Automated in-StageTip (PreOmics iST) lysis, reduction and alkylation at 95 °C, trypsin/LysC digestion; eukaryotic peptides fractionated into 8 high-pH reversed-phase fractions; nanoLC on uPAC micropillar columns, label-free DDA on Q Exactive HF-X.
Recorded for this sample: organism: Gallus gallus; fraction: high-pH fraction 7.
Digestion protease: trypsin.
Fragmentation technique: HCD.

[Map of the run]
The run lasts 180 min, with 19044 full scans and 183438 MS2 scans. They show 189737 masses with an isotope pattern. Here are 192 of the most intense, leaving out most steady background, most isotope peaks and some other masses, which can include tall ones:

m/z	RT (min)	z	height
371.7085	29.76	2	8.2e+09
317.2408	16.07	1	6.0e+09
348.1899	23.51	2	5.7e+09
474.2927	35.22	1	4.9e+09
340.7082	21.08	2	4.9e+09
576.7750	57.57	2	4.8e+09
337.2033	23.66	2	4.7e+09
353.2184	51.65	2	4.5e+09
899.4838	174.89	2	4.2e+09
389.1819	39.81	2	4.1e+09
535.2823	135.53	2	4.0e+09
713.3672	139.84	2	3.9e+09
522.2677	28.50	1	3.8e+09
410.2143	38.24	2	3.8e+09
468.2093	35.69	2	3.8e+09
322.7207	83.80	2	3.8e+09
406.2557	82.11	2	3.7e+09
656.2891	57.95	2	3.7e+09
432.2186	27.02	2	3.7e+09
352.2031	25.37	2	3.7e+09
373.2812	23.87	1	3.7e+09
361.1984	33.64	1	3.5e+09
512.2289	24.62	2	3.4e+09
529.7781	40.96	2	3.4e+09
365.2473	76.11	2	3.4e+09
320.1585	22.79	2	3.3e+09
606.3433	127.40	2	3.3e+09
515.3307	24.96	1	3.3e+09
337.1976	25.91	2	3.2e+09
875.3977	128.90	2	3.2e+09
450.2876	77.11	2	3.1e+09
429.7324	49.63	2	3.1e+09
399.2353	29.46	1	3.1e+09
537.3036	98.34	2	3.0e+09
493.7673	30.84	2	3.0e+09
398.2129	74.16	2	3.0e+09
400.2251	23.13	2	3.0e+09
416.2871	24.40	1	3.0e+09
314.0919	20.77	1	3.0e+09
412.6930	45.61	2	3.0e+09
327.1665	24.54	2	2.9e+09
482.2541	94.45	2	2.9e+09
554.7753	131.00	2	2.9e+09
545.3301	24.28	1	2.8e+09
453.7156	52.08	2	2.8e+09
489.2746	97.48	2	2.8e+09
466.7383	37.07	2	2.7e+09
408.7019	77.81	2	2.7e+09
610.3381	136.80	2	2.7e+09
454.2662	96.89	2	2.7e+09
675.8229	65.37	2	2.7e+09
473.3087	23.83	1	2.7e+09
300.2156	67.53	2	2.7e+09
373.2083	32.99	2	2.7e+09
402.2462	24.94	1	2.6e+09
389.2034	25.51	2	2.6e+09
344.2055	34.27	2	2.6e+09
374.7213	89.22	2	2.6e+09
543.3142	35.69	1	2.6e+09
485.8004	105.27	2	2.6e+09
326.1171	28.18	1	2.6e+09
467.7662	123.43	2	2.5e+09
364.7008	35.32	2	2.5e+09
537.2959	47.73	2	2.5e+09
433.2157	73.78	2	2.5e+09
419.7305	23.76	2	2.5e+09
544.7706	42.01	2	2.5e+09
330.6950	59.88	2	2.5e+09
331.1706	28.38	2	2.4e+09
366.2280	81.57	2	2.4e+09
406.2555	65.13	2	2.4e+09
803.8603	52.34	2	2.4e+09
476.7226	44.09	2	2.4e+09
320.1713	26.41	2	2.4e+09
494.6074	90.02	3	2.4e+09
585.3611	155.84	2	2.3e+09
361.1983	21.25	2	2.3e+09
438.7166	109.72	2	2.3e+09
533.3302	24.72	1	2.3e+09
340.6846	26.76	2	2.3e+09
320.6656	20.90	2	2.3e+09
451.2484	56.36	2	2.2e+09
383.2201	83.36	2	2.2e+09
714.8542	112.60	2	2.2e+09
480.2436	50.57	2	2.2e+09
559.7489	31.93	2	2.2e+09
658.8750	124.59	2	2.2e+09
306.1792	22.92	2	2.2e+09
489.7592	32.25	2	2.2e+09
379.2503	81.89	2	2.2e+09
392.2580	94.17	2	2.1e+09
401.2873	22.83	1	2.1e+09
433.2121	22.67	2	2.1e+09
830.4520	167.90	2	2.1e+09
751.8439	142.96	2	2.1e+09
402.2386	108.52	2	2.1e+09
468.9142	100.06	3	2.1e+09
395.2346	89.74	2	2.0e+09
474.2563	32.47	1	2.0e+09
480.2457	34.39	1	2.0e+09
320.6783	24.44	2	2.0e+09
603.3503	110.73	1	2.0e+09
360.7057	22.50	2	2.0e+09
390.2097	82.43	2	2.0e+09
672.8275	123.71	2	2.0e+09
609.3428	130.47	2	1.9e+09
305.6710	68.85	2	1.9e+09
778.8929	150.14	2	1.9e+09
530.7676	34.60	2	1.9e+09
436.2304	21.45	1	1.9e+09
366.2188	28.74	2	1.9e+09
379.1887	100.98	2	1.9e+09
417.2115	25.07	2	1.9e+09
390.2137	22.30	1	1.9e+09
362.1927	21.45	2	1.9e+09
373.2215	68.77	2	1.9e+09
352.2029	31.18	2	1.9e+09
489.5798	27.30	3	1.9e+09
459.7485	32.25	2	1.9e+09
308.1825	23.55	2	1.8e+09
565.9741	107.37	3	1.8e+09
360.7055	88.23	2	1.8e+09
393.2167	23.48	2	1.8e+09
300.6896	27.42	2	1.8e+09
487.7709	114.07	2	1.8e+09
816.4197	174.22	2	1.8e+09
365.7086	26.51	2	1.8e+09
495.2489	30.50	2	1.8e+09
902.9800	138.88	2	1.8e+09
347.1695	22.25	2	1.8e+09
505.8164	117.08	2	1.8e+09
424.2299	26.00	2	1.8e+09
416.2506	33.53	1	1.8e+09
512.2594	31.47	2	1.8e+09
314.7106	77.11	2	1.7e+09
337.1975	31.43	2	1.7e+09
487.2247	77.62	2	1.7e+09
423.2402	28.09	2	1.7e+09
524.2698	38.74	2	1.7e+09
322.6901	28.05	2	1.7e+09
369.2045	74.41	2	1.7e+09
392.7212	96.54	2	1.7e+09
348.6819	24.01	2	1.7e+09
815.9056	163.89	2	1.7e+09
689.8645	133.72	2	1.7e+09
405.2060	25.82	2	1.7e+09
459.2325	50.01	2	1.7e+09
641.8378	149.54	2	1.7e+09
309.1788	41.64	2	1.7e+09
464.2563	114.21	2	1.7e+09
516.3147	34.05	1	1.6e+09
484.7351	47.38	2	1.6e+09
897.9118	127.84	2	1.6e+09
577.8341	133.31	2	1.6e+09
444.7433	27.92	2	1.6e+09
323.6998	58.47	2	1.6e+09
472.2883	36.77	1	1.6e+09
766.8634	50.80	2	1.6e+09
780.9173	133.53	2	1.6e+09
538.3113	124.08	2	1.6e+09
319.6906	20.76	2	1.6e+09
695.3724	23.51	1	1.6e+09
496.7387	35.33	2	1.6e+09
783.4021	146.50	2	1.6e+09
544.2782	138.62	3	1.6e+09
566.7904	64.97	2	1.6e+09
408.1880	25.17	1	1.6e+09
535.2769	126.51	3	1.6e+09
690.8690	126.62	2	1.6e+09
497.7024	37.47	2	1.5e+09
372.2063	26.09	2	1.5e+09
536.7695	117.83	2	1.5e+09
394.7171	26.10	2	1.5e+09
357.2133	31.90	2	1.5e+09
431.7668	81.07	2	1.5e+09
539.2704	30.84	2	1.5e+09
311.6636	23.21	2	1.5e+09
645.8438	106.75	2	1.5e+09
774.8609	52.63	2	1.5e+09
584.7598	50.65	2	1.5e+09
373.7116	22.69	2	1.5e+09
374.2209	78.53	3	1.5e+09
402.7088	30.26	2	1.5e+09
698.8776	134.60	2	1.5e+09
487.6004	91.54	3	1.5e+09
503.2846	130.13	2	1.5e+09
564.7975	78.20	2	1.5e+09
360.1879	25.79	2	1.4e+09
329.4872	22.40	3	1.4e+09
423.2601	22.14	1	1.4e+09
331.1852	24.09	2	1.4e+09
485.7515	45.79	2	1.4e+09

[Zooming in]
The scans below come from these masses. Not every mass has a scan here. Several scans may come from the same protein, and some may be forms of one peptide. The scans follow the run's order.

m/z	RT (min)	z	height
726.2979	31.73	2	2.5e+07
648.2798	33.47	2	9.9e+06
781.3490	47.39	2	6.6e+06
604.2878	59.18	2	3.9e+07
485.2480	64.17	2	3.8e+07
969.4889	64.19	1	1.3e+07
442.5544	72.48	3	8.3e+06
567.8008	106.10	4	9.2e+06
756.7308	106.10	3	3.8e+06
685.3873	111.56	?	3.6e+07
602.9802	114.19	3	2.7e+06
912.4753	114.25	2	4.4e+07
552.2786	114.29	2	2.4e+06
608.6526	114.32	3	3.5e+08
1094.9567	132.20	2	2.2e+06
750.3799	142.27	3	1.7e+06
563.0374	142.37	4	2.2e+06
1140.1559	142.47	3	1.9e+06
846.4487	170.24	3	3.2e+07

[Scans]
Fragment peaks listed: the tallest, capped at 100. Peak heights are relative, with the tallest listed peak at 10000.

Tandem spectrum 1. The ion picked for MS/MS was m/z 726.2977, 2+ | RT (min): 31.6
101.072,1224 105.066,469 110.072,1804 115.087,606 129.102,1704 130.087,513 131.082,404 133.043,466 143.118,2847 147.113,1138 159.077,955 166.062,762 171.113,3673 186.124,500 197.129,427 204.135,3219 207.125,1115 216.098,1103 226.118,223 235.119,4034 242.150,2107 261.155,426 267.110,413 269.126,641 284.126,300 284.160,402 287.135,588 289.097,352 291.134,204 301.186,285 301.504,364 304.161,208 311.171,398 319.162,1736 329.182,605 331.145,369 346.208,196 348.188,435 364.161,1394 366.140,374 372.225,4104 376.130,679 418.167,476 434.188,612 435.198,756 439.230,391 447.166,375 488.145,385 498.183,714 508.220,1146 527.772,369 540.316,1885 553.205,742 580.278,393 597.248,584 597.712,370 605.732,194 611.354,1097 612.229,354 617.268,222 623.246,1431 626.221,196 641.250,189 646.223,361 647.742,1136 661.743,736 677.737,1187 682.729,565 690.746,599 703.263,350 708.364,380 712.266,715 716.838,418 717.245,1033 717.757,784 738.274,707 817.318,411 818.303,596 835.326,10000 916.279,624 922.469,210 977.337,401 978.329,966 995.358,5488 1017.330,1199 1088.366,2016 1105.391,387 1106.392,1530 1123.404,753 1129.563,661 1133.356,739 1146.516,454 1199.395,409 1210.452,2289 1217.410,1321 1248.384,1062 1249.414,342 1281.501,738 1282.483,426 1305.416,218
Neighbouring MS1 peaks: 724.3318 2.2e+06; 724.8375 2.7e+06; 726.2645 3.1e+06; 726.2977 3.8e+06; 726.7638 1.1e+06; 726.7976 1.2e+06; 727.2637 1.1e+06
Fragment matches: 147.11: y1; 261.16: y2; 348.19: y3; 508.22: y4; 623.25: y5; 738.27: y6; 835.33: y7; 418.17: y7(2+); 995.36: y8; 498.18: y8(2+); 1210.45: y10; 605.73: y10(2+); 641.25: y11(2+); 171.11: b2; 242.15: b3; 329.18: b4; 617.27: b6; 129.10: y1-H2O; 130.09: y1-NH3; 817.32: y7-H2O; 818.30: y7-NH3; 978.33: y8-NH3; 1106.39: y9-NH3; 553.21: y9-H2O(2+); 311.17: b4-H2O; 439.23: b5-H2O; 143.12: a2; 301.19: a4; 131.08: int AS-CO; 159.08: int AS; 216.10: int SQ; 269.13: int ASQ-H2O; 287.14: int ASQ; 289.10: int QC(+57.02); 376.13: int SQC(+57.02); 447.17: int ASQC(+57.02); 488.15: int C(+57.02)PDD; 101.07: imm. Q; 133.04: imm. C(cam)
Top candidate: GLASQC(+57.02)PDDC(+57.02)SNK
Conf.: 99%
Source protein: POM121 transmembrane nucleoporin C (POM121C, A0A8V1AKQ9)

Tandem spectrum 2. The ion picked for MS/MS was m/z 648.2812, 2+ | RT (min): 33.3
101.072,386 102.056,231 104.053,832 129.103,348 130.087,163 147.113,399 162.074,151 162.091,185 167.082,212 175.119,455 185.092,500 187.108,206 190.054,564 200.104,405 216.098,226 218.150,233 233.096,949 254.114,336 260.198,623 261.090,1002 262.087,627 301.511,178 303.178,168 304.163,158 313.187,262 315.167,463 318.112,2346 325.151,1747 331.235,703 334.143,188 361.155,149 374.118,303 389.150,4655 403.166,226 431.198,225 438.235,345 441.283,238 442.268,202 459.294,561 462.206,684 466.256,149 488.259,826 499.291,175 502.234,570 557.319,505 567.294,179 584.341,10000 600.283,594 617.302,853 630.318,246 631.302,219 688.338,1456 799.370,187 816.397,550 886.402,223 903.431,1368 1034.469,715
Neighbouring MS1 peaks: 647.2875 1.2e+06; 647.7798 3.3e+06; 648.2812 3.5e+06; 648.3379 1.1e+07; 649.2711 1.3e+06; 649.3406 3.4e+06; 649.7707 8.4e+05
Fragment matches: 175.12: y1; 303.18: y2; 488.26: y4; 617.30: y5; 688.34: y6; 816.40: y7; 903.43: y8; 1034.47: y9; 261.09: b2; 799.37: y7-NH3; 886.40: y8-NH3; 374.12: b3-H2O; 102.06: a1; 233.10: a2; 101.07: imm. Q; 104.05: imm. M
Top candidate: EMMSQAEGQQR isolated at M+1
Conf.: 99%
Source protein: Oxysterol-binding protein (OSBPL11, A0A8V0ZEV4)

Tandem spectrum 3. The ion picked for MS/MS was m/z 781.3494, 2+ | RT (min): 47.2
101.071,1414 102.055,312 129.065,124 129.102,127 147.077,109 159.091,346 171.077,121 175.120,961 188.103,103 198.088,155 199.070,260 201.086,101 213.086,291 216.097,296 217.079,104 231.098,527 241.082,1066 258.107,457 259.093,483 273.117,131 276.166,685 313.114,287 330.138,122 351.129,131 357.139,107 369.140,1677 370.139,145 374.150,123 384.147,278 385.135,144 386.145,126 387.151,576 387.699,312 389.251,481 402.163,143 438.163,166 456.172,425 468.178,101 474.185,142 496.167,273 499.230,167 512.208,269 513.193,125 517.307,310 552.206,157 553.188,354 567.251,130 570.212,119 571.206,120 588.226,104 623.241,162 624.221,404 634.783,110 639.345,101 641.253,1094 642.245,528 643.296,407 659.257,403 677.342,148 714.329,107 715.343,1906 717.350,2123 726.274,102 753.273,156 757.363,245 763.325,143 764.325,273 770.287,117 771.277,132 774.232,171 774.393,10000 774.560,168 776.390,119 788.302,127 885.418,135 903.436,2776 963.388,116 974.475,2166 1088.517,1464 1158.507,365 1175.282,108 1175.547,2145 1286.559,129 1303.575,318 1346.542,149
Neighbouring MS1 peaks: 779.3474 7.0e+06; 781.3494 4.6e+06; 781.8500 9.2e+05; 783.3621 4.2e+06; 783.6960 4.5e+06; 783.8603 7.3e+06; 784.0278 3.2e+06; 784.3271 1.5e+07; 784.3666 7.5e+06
Fragment matches: 175.12: y1; 276.17: y2; 389.25: y3; 517.31: y4; 677.34: y5; 774.39: y6; 387.70: y6(2+); 903.44: y7; 974.48: y8; 1088.52: y9; 1175.55: y10; 259.09: b2; 387.15: b3; 474.19: b4; 588.23: b5; 659.26: b6; 788.30: b7; 757.36: y6-NH3; 885.42: y7-H2O; 643.30: y11-H2O(2+); 241.08: b2-H2O; 369.14: b3-H2O; 456.17: b4-H2O; 570.21: b5-H2O; 571.21: b5-NH3; 641.25: b6-H2O; 770.29: b7-H2O; 771.28: b7-NH3; 102.06: a1; 231.10: a2; 188.10: int QS-CO; 198.09: int QS-H2O; 201.09: int AE; 216.10: int QS; 258.11: int EQ; 273.12: int SNA; 330.14: int QSN; 402.16: int SNAE; 499.23: int PC(+57.02)QL; 101.07: imm. Q
Top candidate: EEQSNAEPC(+57.02)QLTR
Conf.: 99%
Source protein: Oxysterol-binding protein (OSBPL11, A0A8V0ZEV4)

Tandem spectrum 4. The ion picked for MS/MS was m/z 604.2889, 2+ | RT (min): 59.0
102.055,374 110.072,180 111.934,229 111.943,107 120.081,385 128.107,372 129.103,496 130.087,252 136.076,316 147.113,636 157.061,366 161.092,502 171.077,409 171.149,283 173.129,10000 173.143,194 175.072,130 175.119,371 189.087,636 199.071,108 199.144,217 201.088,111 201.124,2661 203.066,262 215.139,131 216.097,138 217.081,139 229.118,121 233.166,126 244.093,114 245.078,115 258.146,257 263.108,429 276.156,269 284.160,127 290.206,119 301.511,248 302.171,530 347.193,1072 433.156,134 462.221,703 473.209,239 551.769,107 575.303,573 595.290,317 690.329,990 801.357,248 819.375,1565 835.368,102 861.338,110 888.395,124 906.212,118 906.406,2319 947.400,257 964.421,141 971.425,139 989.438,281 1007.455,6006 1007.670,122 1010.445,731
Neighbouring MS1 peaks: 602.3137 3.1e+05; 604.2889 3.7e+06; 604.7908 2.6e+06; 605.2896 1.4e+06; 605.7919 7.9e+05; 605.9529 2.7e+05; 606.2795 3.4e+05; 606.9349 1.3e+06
Fragment matches: 147.11: y1; 276.16: y2; 347.19: y3; 462.22: y4; 575.30: y5; 690.33: y6; 819.38: y7; 906.41: y8; 1007.46: y9; 201.12: b2; 302.17: b3; 129.10: y1-H2O; 130.09: y1-NH3; 258.15: y2-H2O; 801.36: y7-H2O; 888.40: y8-H2O; 989.44: y9-H2O; 551.77: y10-H2O(2+); 284.16: b3-H2O; 173.13: a2; 595.29: p-H2O(2+); 161.09: int TS-CO; 171.08: int TS-H2O; 189.09: int TS; 199.07: int SE-H2O; 201.09: int AE; 215.14: int IT; 217.08: int SE; 229.12: int DL; 245.08: int ED; 433.16: int TSED; 102.06: imm. E
Top candidate: SITSEDLDAEK
Conf.: 99%
Source protein: POM121 transmembrane nucleoporin C (POM121C, A0A8V1AKQ9)

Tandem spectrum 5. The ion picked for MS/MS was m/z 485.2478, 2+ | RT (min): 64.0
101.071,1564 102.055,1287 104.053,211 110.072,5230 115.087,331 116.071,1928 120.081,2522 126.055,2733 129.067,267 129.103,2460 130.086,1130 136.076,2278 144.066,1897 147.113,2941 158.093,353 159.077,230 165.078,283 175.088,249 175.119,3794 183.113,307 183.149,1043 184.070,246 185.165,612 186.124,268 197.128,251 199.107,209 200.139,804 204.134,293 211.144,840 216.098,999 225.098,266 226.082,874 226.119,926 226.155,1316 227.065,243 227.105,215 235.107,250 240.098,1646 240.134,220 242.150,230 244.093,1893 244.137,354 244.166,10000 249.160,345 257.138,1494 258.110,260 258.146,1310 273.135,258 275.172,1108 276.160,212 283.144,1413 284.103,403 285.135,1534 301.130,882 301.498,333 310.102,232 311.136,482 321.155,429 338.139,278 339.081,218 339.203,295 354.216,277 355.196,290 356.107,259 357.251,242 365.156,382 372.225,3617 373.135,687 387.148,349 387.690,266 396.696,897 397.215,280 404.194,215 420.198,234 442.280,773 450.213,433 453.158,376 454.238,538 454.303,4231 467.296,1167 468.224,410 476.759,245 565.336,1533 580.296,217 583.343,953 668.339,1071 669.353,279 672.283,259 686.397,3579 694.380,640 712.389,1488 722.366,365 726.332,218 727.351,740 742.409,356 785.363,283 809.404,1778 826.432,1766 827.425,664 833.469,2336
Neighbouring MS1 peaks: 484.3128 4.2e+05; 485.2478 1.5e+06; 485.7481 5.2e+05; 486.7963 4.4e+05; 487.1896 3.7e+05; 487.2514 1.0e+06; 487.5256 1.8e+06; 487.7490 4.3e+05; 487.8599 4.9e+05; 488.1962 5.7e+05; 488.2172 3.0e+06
Fragment matches: 147.11: y1; 244.17: y2; 357.25: y3; 454.30: y4; 583.34: y5; 712.39: y6; 826.43: y7; 144.07: b1; 258.11: b2; 387.15: b3; 726.33: b6; 129.10: y1-H2O; 130.09: y1-NH3; 226.16: y2-H2O; 565.34: y5-H2O; 694.38: y6-H2O; 809.40: y7-NH3; 240.10: b2-H2O; 116.07: a1; 373.14: int NEE; 102.06: imm. E
Top candidate: (+42.01)-TNEEPLPK
Conf.: 99%
Source protein: Pre-mRNA-splicing regulator WTAP (wtap, Q7SXL7, Danio rerio)

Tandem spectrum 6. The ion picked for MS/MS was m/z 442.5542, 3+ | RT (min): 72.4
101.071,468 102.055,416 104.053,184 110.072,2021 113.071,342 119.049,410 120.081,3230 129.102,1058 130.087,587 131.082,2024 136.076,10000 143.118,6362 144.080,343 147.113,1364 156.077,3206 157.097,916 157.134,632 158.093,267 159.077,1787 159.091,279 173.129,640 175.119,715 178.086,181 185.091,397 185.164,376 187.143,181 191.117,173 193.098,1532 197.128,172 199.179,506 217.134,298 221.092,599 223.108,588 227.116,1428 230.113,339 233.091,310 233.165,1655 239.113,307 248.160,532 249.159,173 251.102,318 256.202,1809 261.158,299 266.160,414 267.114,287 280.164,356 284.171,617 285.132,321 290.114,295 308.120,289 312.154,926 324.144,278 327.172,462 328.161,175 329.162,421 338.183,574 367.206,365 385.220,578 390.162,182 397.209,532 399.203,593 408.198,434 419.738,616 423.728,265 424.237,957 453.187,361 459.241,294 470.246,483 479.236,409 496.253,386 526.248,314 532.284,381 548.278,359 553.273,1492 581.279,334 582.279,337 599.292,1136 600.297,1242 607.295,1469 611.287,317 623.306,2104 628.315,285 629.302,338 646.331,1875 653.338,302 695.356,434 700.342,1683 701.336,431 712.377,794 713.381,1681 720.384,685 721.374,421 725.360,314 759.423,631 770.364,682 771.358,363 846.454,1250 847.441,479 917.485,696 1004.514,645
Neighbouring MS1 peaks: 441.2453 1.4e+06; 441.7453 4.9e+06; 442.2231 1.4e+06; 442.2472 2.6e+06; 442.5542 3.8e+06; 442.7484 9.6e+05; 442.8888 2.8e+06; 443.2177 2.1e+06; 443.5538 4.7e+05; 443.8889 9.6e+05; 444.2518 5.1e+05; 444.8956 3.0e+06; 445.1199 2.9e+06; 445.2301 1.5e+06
Fragment matches: 147.11: y1; 248.16: y2; 385.22: y3; 532.28: y4; 646.33: y5; 759.42: y6; 846.45: y7; 423.73: y7(2+); 917.49: y8; 459.24: y8(2+); 1004.51: y9; 159.08: b2; 129.10: y1-H2O; 130.09: y1-NH3; 367.21: y3-H2O; 628.32: y5-H2O; 629.30: y5-NH3; 581.28: b11-H2O(2+); 131.08: a2; 110.07: imm. H; 120.08: imm. F; 136.08: imm. Y
Top candidate: TGYSASINFHTK
Conf.: 99%
Source protein: Oxysterol-binding protein (OSBPL11, A0A8V0ZEV4)

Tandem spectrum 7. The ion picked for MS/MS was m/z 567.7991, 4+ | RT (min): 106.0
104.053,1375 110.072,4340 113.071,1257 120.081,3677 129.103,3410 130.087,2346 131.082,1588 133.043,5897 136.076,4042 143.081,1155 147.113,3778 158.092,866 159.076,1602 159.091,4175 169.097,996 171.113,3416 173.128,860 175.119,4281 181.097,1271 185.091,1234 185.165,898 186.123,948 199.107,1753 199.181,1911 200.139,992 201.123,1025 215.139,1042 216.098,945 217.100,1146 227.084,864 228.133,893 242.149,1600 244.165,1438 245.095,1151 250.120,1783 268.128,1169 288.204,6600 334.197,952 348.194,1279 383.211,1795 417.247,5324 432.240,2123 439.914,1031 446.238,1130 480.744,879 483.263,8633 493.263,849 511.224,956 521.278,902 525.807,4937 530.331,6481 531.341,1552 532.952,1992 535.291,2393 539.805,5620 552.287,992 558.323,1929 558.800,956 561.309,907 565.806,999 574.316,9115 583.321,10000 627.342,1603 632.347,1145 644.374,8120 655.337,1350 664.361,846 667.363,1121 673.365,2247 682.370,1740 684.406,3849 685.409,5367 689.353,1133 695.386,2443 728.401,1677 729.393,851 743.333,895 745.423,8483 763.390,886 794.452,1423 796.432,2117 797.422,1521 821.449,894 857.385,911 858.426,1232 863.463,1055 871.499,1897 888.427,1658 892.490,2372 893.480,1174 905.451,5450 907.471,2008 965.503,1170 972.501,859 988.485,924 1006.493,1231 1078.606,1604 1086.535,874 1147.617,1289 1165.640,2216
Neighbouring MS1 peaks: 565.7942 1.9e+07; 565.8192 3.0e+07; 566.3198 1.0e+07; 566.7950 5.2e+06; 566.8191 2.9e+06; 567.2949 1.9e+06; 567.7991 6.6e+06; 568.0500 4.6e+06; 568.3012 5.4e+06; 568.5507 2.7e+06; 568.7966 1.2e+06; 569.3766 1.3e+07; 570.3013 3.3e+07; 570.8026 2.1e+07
Fragment matches: 175.12: y1; 288.20: y2; 417.25: y3; 530.33: y4; 644.37: y5; 745.42: y6; 905.45: y7; 1006.49: y8; 552.29: y9(2+); 159.08: b2; 558.32: b5; 695.39: b6; 348.19: b6(2+); 794.45: b7; 483.26: b9(2+); 1078.61: b10; 539.81: b10(2+); 1165.64: b11; 583.32: b11(2+); 682.37: b13(2+); 158.09: y1-NH3; 627.34: y5-NH3; 728.40: y6-NH3; 888.43: y7-NH3; 988.49: y8-H2O; 1086.54: y9-NH3; 1147.62: b11-H2O; 574.32: b11-H2O(2+); 673.37: b13-H2O(2+); 131.08: a2; 171.11: int PT-CO; 173.13: int IS-CO; 181.10: int PT-H2O; 185.09: int SP; 199.11: int PT; 200.14: int NI-CO; 201.12: int IS; 216.10: int TN; 228.13: int NI; 110.07: imm. H; 133.04: imm. C(cam)
Top candidate: ASTK(+57.02)LHVGNISPTC(+57.02)TNLELR
Conf.: 60%
Could also be: (+57.02)-ASTKLHVGNISPTC(+57.02)TNLELR [5%]; ASTKLH(+57.02)VGNISPTC(+57.02)TNLELR [5%]; anything else [30%]
The fragments leave the site open.
Source protein: RNA binding motif protein 4B (LOC100859276, A0A8V0X364), if the peptide is right

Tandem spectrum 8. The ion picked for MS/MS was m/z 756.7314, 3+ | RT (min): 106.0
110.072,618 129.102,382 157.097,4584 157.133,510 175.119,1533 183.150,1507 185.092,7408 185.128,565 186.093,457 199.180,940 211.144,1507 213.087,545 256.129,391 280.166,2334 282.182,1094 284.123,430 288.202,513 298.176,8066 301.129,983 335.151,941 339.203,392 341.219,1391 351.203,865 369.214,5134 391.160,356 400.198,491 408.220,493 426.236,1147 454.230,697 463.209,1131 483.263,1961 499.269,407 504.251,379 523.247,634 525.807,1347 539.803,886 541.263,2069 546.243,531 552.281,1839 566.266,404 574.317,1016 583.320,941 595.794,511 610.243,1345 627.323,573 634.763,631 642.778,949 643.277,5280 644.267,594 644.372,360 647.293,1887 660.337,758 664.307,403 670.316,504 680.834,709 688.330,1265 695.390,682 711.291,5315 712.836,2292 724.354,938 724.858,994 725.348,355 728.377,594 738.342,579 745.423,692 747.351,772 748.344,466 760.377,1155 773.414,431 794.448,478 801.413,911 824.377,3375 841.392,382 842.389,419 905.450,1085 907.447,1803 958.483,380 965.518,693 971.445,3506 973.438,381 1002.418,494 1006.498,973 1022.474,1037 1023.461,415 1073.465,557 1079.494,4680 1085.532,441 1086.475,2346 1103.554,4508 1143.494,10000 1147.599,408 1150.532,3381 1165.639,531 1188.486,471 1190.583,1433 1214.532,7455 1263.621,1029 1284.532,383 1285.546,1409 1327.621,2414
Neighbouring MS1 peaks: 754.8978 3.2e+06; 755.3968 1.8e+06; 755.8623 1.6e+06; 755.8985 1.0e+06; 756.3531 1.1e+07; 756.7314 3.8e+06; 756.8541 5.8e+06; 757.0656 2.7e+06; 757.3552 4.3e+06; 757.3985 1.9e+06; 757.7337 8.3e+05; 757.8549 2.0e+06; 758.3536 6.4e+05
Fragment matches: 175.12: y1; 288.20: y2; 644.37: y5; 745.42: y6; 905.45: y7; 1006.50: y8; 1103.55: y9; 552.28: y9(2+); 1190.58: y10; 595.79: y10(2+); 695.39: b6; 794.45: b7; 426.24: b8(2+); 965.52: b9; 483.26: b9(2+); 539.80: b10(2+); 1165.64: b11; 583.32: b11(2+); 1085.53: y9-H2O; 574.32: b11-H2O(2+); 110.07: imm. H
Top candidate: ASTK(+57.02)LHVGNISPTC(+57.02)TNLELR
Conf.: 50%
Could also be: ASTKLH(+57.02)VGNISPTC(+57.02)TNLELR [25%]; anything else [25%]
The fragments leave the site open.
Source protein: RNA binding motif protein 4B (LOC100859276, A0A8V0X364), if the peptide is right

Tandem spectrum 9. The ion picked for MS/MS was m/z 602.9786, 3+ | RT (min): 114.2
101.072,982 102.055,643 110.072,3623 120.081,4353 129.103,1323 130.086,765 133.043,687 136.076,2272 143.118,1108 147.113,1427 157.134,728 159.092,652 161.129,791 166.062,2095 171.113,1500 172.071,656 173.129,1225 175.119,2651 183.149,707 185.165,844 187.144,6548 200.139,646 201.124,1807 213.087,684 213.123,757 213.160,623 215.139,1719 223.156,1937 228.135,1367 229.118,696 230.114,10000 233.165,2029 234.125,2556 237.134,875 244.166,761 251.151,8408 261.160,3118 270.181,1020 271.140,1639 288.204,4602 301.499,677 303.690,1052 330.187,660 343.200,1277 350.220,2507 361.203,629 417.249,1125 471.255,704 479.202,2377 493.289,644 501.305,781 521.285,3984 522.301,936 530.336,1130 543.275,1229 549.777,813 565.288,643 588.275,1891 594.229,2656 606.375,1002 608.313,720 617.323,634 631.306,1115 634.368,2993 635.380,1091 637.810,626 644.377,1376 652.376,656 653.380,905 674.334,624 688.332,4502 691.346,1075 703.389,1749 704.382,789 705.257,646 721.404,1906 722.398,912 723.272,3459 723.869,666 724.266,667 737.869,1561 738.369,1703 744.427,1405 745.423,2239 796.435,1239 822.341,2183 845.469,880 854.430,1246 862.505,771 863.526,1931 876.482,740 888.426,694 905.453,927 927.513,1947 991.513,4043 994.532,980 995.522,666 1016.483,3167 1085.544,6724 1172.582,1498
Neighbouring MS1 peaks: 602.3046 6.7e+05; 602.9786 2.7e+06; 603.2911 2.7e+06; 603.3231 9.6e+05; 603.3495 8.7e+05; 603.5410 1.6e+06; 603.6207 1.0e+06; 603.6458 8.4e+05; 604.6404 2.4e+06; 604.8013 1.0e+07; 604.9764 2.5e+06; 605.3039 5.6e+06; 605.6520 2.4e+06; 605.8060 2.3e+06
Fragment matches: none made
Top candidate: not identified

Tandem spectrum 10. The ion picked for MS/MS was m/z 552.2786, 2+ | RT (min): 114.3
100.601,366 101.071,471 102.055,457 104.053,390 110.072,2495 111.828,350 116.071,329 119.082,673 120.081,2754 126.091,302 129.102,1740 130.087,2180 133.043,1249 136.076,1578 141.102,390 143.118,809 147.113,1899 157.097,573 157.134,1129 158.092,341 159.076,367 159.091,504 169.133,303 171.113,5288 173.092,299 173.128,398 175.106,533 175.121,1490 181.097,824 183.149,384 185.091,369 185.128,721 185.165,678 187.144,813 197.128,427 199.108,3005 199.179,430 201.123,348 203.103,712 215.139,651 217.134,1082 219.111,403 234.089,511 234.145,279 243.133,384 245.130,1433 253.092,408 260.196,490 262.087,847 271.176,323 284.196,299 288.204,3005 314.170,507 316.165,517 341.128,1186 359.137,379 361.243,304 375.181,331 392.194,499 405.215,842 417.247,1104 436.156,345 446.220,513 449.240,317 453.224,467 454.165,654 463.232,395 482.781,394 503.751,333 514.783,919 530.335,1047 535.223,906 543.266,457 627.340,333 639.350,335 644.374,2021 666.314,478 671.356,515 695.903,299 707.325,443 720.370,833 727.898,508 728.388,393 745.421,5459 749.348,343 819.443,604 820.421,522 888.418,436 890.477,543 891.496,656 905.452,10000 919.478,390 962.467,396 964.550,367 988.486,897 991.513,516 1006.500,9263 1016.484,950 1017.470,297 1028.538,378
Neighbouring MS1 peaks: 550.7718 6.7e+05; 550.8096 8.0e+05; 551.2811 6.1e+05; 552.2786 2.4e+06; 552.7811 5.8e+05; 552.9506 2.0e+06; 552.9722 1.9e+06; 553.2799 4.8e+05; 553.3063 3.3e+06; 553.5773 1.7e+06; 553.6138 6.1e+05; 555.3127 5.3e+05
Fragment matches: 175.12: y1; 288.20: y2; 417.25: y3; 530.34: y4; 644.37: y5; 745.42: y6; 905.45: y7; 1006.50: y8; 503.75: y8(2+); 199.11: b2; 359.14: b3; 158.09: y1-NH3; 271.18: y2-NH3; 728.39: y6-NH3; 888.42: y7-NH3; 988.49: y8-H2O; 181.10: b2-H2O; 341.13: b3-H2O; 171.11: a2; 215.14: int LE-CO; 234.09: int TC(+57.02)-CO; 243.13: int LE; 262.09: int TC(+57.02); 102.06: imm. E; 133.04: imm. C(cam)
Top candidate: PTC(+57.02)TNLELR
Conf.: 99%
Source protein: RNA binding motif protein 4B (LOC100859276, A0A8V0X364)

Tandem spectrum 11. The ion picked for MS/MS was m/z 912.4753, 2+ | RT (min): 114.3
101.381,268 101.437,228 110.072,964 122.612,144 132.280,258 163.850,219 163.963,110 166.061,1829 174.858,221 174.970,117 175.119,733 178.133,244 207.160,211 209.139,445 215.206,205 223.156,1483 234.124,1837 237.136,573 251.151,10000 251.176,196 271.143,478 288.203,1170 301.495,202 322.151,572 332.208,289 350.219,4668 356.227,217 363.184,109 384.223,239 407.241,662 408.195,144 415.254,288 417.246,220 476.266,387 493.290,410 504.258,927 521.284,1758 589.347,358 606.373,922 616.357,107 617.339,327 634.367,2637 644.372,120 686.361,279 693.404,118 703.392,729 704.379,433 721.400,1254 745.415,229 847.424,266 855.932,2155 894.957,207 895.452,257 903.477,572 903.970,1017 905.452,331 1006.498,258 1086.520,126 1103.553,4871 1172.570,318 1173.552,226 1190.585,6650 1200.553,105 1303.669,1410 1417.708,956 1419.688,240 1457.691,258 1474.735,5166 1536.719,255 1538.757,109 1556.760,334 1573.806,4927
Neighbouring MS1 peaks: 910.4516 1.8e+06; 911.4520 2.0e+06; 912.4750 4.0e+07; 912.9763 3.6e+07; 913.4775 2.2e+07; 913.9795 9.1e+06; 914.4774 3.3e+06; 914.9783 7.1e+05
Compared with scan 10, this peptide measures about 720.39 Da heavier. Recurring here: scan 10's y1, y2, y3, y5, y6, y7 and y8.
Fragment matches: 175.12: y1; 288.20: y2; 417.25: y3; 644.37: y5; 745.42: y6; 905.45: y7; 1006.50: y8; 1103.55: y9; 1190.59: y10; 1303.67: y11; 1417.71: y12; 1474.74: y13; 1573.81: y14; 855.93: y15(2+); 251.15: b2; 350.22: b3; 407.24: b4; 521.28: b5; 634.37: b6; 721.40: b7; 1086.52: y9-NH3; 1172.57: y10-H2O; 1173.55: y10-NH3; 847.42: y15-NH3(2+); 332.21: b3-H2O; 504.26: b5-NH3; 616.36: b6-H2O; 617.34: b6-NH3; 703.39: b7-H2O; 704.38: b7-NH3; 223.16: a2; 493.29: a5; 606.37: a6; 693.40: a7; 903.48: p-H2O(2+); 903.97: p-NH3(2+); 209.14: int HV-CO; 237.14: int HV; 271.14: int VGN; 384.22: int VGNI; 110.07: imm. H
Top candidate: LHVGNISPTC(+57.02)TNLELR
Conf.: 99%
Source protein: RNA binding motif protein 4B (LOC100859276, A0A8V0X364)

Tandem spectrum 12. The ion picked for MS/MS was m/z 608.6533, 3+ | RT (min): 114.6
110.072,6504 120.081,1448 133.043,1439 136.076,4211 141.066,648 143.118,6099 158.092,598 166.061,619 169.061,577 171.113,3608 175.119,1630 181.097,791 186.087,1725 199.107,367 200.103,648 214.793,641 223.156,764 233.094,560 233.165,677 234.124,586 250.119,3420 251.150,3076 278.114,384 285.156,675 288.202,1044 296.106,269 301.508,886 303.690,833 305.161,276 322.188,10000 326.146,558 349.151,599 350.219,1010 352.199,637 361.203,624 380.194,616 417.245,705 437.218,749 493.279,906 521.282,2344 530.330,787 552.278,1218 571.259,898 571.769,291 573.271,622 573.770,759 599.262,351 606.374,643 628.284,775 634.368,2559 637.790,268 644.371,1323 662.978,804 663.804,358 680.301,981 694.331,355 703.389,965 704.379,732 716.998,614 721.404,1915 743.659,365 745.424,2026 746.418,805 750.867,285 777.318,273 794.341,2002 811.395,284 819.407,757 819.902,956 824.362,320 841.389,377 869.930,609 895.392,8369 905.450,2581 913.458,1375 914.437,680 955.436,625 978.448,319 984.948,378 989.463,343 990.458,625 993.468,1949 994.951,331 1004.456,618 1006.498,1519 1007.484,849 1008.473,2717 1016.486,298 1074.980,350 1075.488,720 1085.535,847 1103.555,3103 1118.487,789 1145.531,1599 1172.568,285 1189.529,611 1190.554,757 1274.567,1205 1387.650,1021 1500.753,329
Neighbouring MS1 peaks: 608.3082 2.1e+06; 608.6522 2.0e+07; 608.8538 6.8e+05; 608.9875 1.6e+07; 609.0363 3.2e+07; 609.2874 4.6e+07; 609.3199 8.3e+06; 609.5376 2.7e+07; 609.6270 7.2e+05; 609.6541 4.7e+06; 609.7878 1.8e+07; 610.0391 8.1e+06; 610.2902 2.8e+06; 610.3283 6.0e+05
Same neutral mass as scan 11, in a different charge state and at about the same time. Recurring here: scan 11's y1, y2, y3, y5, y6, y7, y8 and y9.
Fragment matches: 175.12: y1; 288.20: y2; 417.25: y3; 530.33: y4; 644.37: y5; 745.42: y6; 905.45: y7; 1006.50: y8; 1103.56: y9; 552.28: y9(2+); 251.15: b2; 350.22: b3; 521.28: b5; 634.37: b6; 721.40: b7; 361.20: b7(2+); 158.09: y1-NH3; 989.46: y8-NH3; 1085.54: y9-H2O; 1172.57: y10-H2O; 703.39: b7-H2O; 704.38: b7-NH3; 352.20: b7-H2O(2+); 223.16: a2; 606.37: a6; 285.16: int GNI; 110.07: imm. H; 133.04: imm. C(cam)
Top candidate: LHVGNISPTC(+57.02)TNLELR
Conf.: 99%
Source protein: RNA binding motif protein 4B (LOC100859276, A0A8V0X364)

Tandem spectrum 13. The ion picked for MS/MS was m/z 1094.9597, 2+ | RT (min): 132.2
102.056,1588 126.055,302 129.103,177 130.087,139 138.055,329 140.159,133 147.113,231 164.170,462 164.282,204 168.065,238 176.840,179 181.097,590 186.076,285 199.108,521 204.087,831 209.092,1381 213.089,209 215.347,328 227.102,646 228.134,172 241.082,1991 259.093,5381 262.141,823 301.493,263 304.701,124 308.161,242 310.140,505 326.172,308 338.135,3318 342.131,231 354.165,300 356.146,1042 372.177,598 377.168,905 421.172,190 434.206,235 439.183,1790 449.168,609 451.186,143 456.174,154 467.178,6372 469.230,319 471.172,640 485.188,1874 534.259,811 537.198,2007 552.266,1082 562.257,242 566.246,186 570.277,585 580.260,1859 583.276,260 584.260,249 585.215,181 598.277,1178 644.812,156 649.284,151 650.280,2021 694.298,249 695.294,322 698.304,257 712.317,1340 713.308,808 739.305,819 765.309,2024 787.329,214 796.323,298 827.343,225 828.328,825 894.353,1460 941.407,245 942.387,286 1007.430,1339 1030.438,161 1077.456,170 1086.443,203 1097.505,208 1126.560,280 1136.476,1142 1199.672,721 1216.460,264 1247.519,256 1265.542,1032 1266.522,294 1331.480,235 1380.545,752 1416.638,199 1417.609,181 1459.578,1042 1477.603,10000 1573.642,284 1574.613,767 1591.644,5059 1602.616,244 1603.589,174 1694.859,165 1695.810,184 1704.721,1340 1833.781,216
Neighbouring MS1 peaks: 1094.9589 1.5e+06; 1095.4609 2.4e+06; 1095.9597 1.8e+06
Fragment matches: 147.11: y1; 262.14: y2; 377.17: y3; 537.20: y4; 650.28: y5; 765.31: y6; 894.35: y7; 1007.43: y8; 1136.48: y9; 1380.55: y11; 1477.60: y12; 739.31: y12(2+); 1591.64: y13; 796.32: y13(2+); 1704.72: y14; 1833.78: y15; 1030.44: y17(2+); 227.10: b2; 356.15: b3; 485.19: b4; 598.28: b5; 712.32: b6; 129.10: y1-H2O; 130.09: y1-NH3; 1247.52: y10-H2O; 1459.58: y12-H2O; 1573.64: y13-H2O; 1574.61: y13-NH3; 787.33: y13-H2O(2+); 209.09: b2-H2O; 338.14: b3-H2O; 467.18: b4-H2O; 580.26: b5-H2O; 694.30: b6-H2O; 695.29: b6-NH3; 102.06: a1; 199.11: a2; 570.28: a5; 1086.44: p-NH3(2+); 213.09: int PD; 228.13: int IN; 241.08: int EE-H2O; 259.09: int EE; 342.13: int PDE; 354.17: int EEI-H2O; 372.18: int EEI; 456.17: int NPDE; 469.23: int PEEI; 471.17: int PDEE; 583.28: int PEEIN; 584.26: int PDEEL
Top candidate: EPEEINPDEELEDLC(+57.02)DDK
Conf.: 99%
Source protein: Oxysterol-binding protein (OSBPL11, A0A8V0ZEV4)

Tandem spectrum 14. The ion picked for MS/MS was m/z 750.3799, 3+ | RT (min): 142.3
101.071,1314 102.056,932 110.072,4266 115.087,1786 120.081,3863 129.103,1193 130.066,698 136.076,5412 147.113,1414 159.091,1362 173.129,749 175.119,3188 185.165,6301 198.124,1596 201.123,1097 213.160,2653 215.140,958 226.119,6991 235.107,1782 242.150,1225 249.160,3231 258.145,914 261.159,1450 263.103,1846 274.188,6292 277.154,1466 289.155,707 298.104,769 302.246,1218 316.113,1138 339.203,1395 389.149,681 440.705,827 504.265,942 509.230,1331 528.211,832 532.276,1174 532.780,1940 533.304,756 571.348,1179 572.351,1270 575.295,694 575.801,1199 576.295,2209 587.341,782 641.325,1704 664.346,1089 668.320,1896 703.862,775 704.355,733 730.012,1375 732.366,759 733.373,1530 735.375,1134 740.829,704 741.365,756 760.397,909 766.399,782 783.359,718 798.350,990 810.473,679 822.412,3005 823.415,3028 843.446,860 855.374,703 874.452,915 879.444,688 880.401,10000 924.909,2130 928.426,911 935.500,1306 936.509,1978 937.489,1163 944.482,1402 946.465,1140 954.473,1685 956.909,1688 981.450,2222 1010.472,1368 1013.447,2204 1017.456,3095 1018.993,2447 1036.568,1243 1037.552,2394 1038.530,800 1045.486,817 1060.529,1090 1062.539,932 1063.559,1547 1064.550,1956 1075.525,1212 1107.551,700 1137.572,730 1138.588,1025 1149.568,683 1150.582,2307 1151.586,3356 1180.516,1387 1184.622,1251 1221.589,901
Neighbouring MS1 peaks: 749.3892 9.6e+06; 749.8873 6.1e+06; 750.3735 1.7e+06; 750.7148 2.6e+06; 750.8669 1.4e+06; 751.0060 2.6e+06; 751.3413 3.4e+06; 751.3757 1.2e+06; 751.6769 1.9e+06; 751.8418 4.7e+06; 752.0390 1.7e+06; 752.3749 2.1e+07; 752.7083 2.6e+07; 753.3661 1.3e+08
Fragment matches: 147.11: y1; 504.27: y4; 641.33: y5; 944.48: y8; 1107.55: y9; 1221.59: y10; 703.86: y11(2+); 760.40: y12(2+); 874.45: y14(2+); 954.47: y15(2+); 1018.99: y16(2+); 1075.53: y17(2+); 213.16: b2; 129.10: y1-H2O; 1010.47: y16-NH3(2+); 185.17: a2; 389.15: int C(+57.02)DI; 102.06: imm. E; 110.07: imm. H; 120.08: imm. F; 136.08: imm. Y
Top candidate: VLEC(+57.02)DIIK(+57.02)NYGFVHIEDK
Conf.: 75%
Could also be: anything else [25%]
Source protein: RNA binding motif protein 4B (LOC100859276, A0A8V0X364) (or a close relative), if the peptide is right

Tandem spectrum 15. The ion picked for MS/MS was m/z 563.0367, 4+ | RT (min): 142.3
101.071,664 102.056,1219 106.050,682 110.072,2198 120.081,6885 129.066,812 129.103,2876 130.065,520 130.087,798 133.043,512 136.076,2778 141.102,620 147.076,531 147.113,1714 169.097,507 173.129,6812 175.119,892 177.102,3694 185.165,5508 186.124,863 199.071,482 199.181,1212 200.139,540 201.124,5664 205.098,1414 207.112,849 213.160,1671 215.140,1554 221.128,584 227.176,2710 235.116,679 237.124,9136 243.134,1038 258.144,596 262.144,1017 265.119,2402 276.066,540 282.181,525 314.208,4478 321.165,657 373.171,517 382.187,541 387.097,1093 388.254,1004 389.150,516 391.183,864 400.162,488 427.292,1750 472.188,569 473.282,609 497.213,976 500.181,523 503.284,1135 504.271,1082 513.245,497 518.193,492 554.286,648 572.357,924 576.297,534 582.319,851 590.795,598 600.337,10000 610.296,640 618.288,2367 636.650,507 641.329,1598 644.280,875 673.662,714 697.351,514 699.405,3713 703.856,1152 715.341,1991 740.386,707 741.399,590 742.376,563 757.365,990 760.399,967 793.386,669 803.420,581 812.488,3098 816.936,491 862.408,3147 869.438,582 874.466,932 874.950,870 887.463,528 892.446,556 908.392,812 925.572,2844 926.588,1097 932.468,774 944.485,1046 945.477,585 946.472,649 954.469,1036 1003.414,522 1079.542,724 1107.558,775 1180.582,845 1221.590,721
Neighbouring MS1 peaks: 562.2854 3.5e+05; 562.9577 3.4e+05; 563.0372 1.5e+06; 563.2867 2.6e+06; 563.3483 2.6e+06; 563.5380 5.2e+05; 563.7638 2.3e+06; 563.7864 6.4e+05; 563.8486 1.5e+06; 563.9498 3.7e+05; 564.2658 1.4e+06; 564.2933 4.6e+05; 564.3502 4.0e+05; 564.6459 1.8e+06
Fragment matches: 147.11: y1; 262.14: y2; 391.18: y3; 504.27: y4; 641.33: y5; 321.17: y5(2+); 740.39: y6; 887.46: y7; 944.49: y8; 1107.56: y9; 554.29: y9(2+); 1221.59: y10; 703.86: y11(2+); 760.40: y12(2+); 816.94: y13(2+); 874.47: y14(2+); 954.47: y15(2+); 636.65: y15(3+); 213.16: b2; 129.10: y1-H2O; 130.09: y1-NH3; 373.17: y3-H2O; 945.48: y15-H2O(2+); 185.17: a2; 314.21: a3; 389.15: int C(+57.02)DI; 518.19: int LEC(+57.02)D; 102.06: imm. E; 110.07: imm. H; 120.08: imm. F; 133.04: imm. C(cam); 136.08: imm. Y
Top candidate: VLEC(+57.02)DIIK(+57.02)NYGFVHIEDK
Conf.: 90%
Source protein: RNA binding motif protein 4B (LOC100859276, A0A8V0X364) (or a close relative)

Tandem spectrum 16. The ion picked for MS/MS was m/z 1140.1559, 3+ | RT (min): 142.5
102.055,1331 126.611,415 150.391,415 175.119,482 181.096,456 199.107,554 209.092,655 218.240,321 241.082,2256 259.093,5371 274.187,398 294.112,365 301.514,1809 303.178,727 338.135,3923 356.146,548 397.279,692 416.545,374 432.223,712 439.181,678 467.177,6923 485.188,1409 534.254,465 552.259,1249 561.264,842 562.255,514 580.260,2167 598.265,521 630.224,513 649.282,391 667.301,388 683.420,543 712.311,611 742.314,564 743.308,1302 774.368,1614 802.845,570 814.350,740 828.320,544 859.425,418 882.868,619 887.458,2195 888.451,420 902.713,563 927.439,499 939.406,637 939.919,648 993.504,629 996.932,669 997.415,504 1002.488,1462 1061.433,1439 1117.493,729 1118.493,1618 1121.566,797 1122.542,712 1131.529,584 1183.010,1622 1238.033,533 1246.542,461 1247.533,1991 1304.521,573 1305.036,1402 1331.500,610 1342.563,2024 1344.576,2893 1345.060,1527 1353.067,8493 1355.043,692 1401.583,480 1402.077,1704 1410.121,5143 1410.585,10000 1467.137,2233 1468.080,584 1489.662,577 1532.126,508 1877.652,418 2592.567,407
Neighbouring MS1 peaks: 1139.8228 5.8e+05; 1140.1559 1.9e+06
Fragment matches: 175.12: y1; 303.18: y2; 432.22: y3; 561.26: y4; 774.37: y7; 887.46: y8; 1002.49: y9; 1117.49: y10; 1246.54: y11; 1489.66: y13; 802.85: y14(2+); 882.87: y15(2+); 939.41: y16(2+); 996.93: y17(2+); 1061.43: y18(2+); 1304.52: y22(2+); 1353.07: y23(2+); 1410.12: y24(2+); 356.15: b3; 485.19: b4; 598.27: b5; 712.31: b6; 1238.03: y21-H2O(2+); 1344.58: y23-NH3(2+); 1401.58: y24-NH3(2+); 209.09: b2-H2O; 338.14: b3-H2O; 467.18: b4-H2O; 580.26: b5-H2O; 102.06: a1; 199.11: a2; 241.08: int EE-H2O; 259.09: int EE; 1118.49: y10 13C; 1402.08: y24-NH3(2+) 13C
Top candidate: EPEEINPDEELEDLC(+57.02)DDKEDDLGGVEEQR isolated at M+2
Conf.: 85%
Could also be: EPEEIN(+0.98)PDEELEDLC(+57.02)DDKEDDLGGVEEQR isolated at M+1 [10%]
The extra dalton could be deamidation or an isotope peak.
Source protein: Oxysterol-binding protein (OSBPL11, A0A8V0ZEV4)

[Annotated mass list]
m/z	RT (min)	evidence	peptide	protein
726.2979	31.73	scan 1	GLASQC(+57.02)PDDC(+57.02)SNK	POM121C
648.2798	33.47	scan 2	EMMSQAEGQQR isolated at M+1	OSBPL11
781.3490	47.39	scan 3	EEQSNAEPC(+57.02)QLTR	OSBPL11
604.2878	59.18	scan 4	SITSEDLDAEK	POM121C
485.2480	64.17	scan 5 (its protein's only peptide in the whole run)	(+42.01)-TNEEPLPK	wtap (rests on one peptide)
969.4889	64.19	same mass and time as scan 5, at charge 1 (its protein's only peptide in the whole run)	(+42.01)-TNEEPLPK	wtap (rests on one peptide)
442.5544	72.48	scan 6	TGYSASINFHTK	OSBPL11
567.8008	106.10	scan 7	ASTK(+57.02)LHVGNISPTC(+57.02)TNLELR (uncertain)	RNA binding motif protein 4B (A0A8V0X364), if the peptide is right
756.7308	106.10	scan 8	ASTK(+57.02)LHVGNISPTC(+57.02)TNLELR (only a guess)	RNA binding motif protein 4B (A0A8V0X364), if the peptide is right
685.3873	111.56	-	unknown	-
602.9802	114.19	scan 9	unknown	-
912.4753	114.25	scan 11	LHVGNISPTC(+57.02)TNLELR	RNA binding motif protein 4B (A0A8V0X364)
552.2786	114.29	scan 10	PTC(+57.02)TNLELR	RNA binding motif protein 4B (A0A8V0X364)
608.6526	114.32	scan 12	LHVGNISPTC(+57.02)TNLELR	RNA binding motif protein 4B (A0A8V0X364)
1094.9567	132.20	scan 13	EPEEINPDEELEDLC(+57.02)DDK	OSBPL11
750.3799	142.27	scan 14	VLEC(+57.02)DIIK(+57.02)NYGFVHIEDK (uncertain)	RNA binding motif protein 4B (A0A8V0X364) (or a close relative), if the peptide is right
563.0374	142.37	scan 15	VLEC(+57.02)DIIK(+57.02)NYGFVHIEDK	RNA binding motif protein 4B (A0A8V0X364) (or a close relative)
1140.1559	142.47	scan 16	EPEEINPDEELEDLC(+57.02)DDKEDDLGGVEEQR isolated at M+2	OSBPL11
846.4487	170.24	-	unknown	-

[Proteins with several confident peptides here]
- Scans 1 and 4: 2 peptides of POM121 transmembrane nucleoporin C (POM121C, A0A8V1AKQ9). These scans cover residues 16-28 and 172-182 of its 878 residues.
- Scans 2, 3, 6, 13 and 16: 5 peptides of Oxysterol-binding protein (OSBPL11, A0A8V0ZEV4). These scans cover residues 207-217, 311-352 and 577-588 of its 734 residues.
- Scans 10, 11, 12 and 15: 3 peptides of RNA binding motif protein 4B (LOC100859276, A0A8V0X364). These scans cover residues 28-45 and 80-95 of its 374 residues. 1 of the peptides could also come from a close relative. Scans 7, 8 and 14 may belong here too.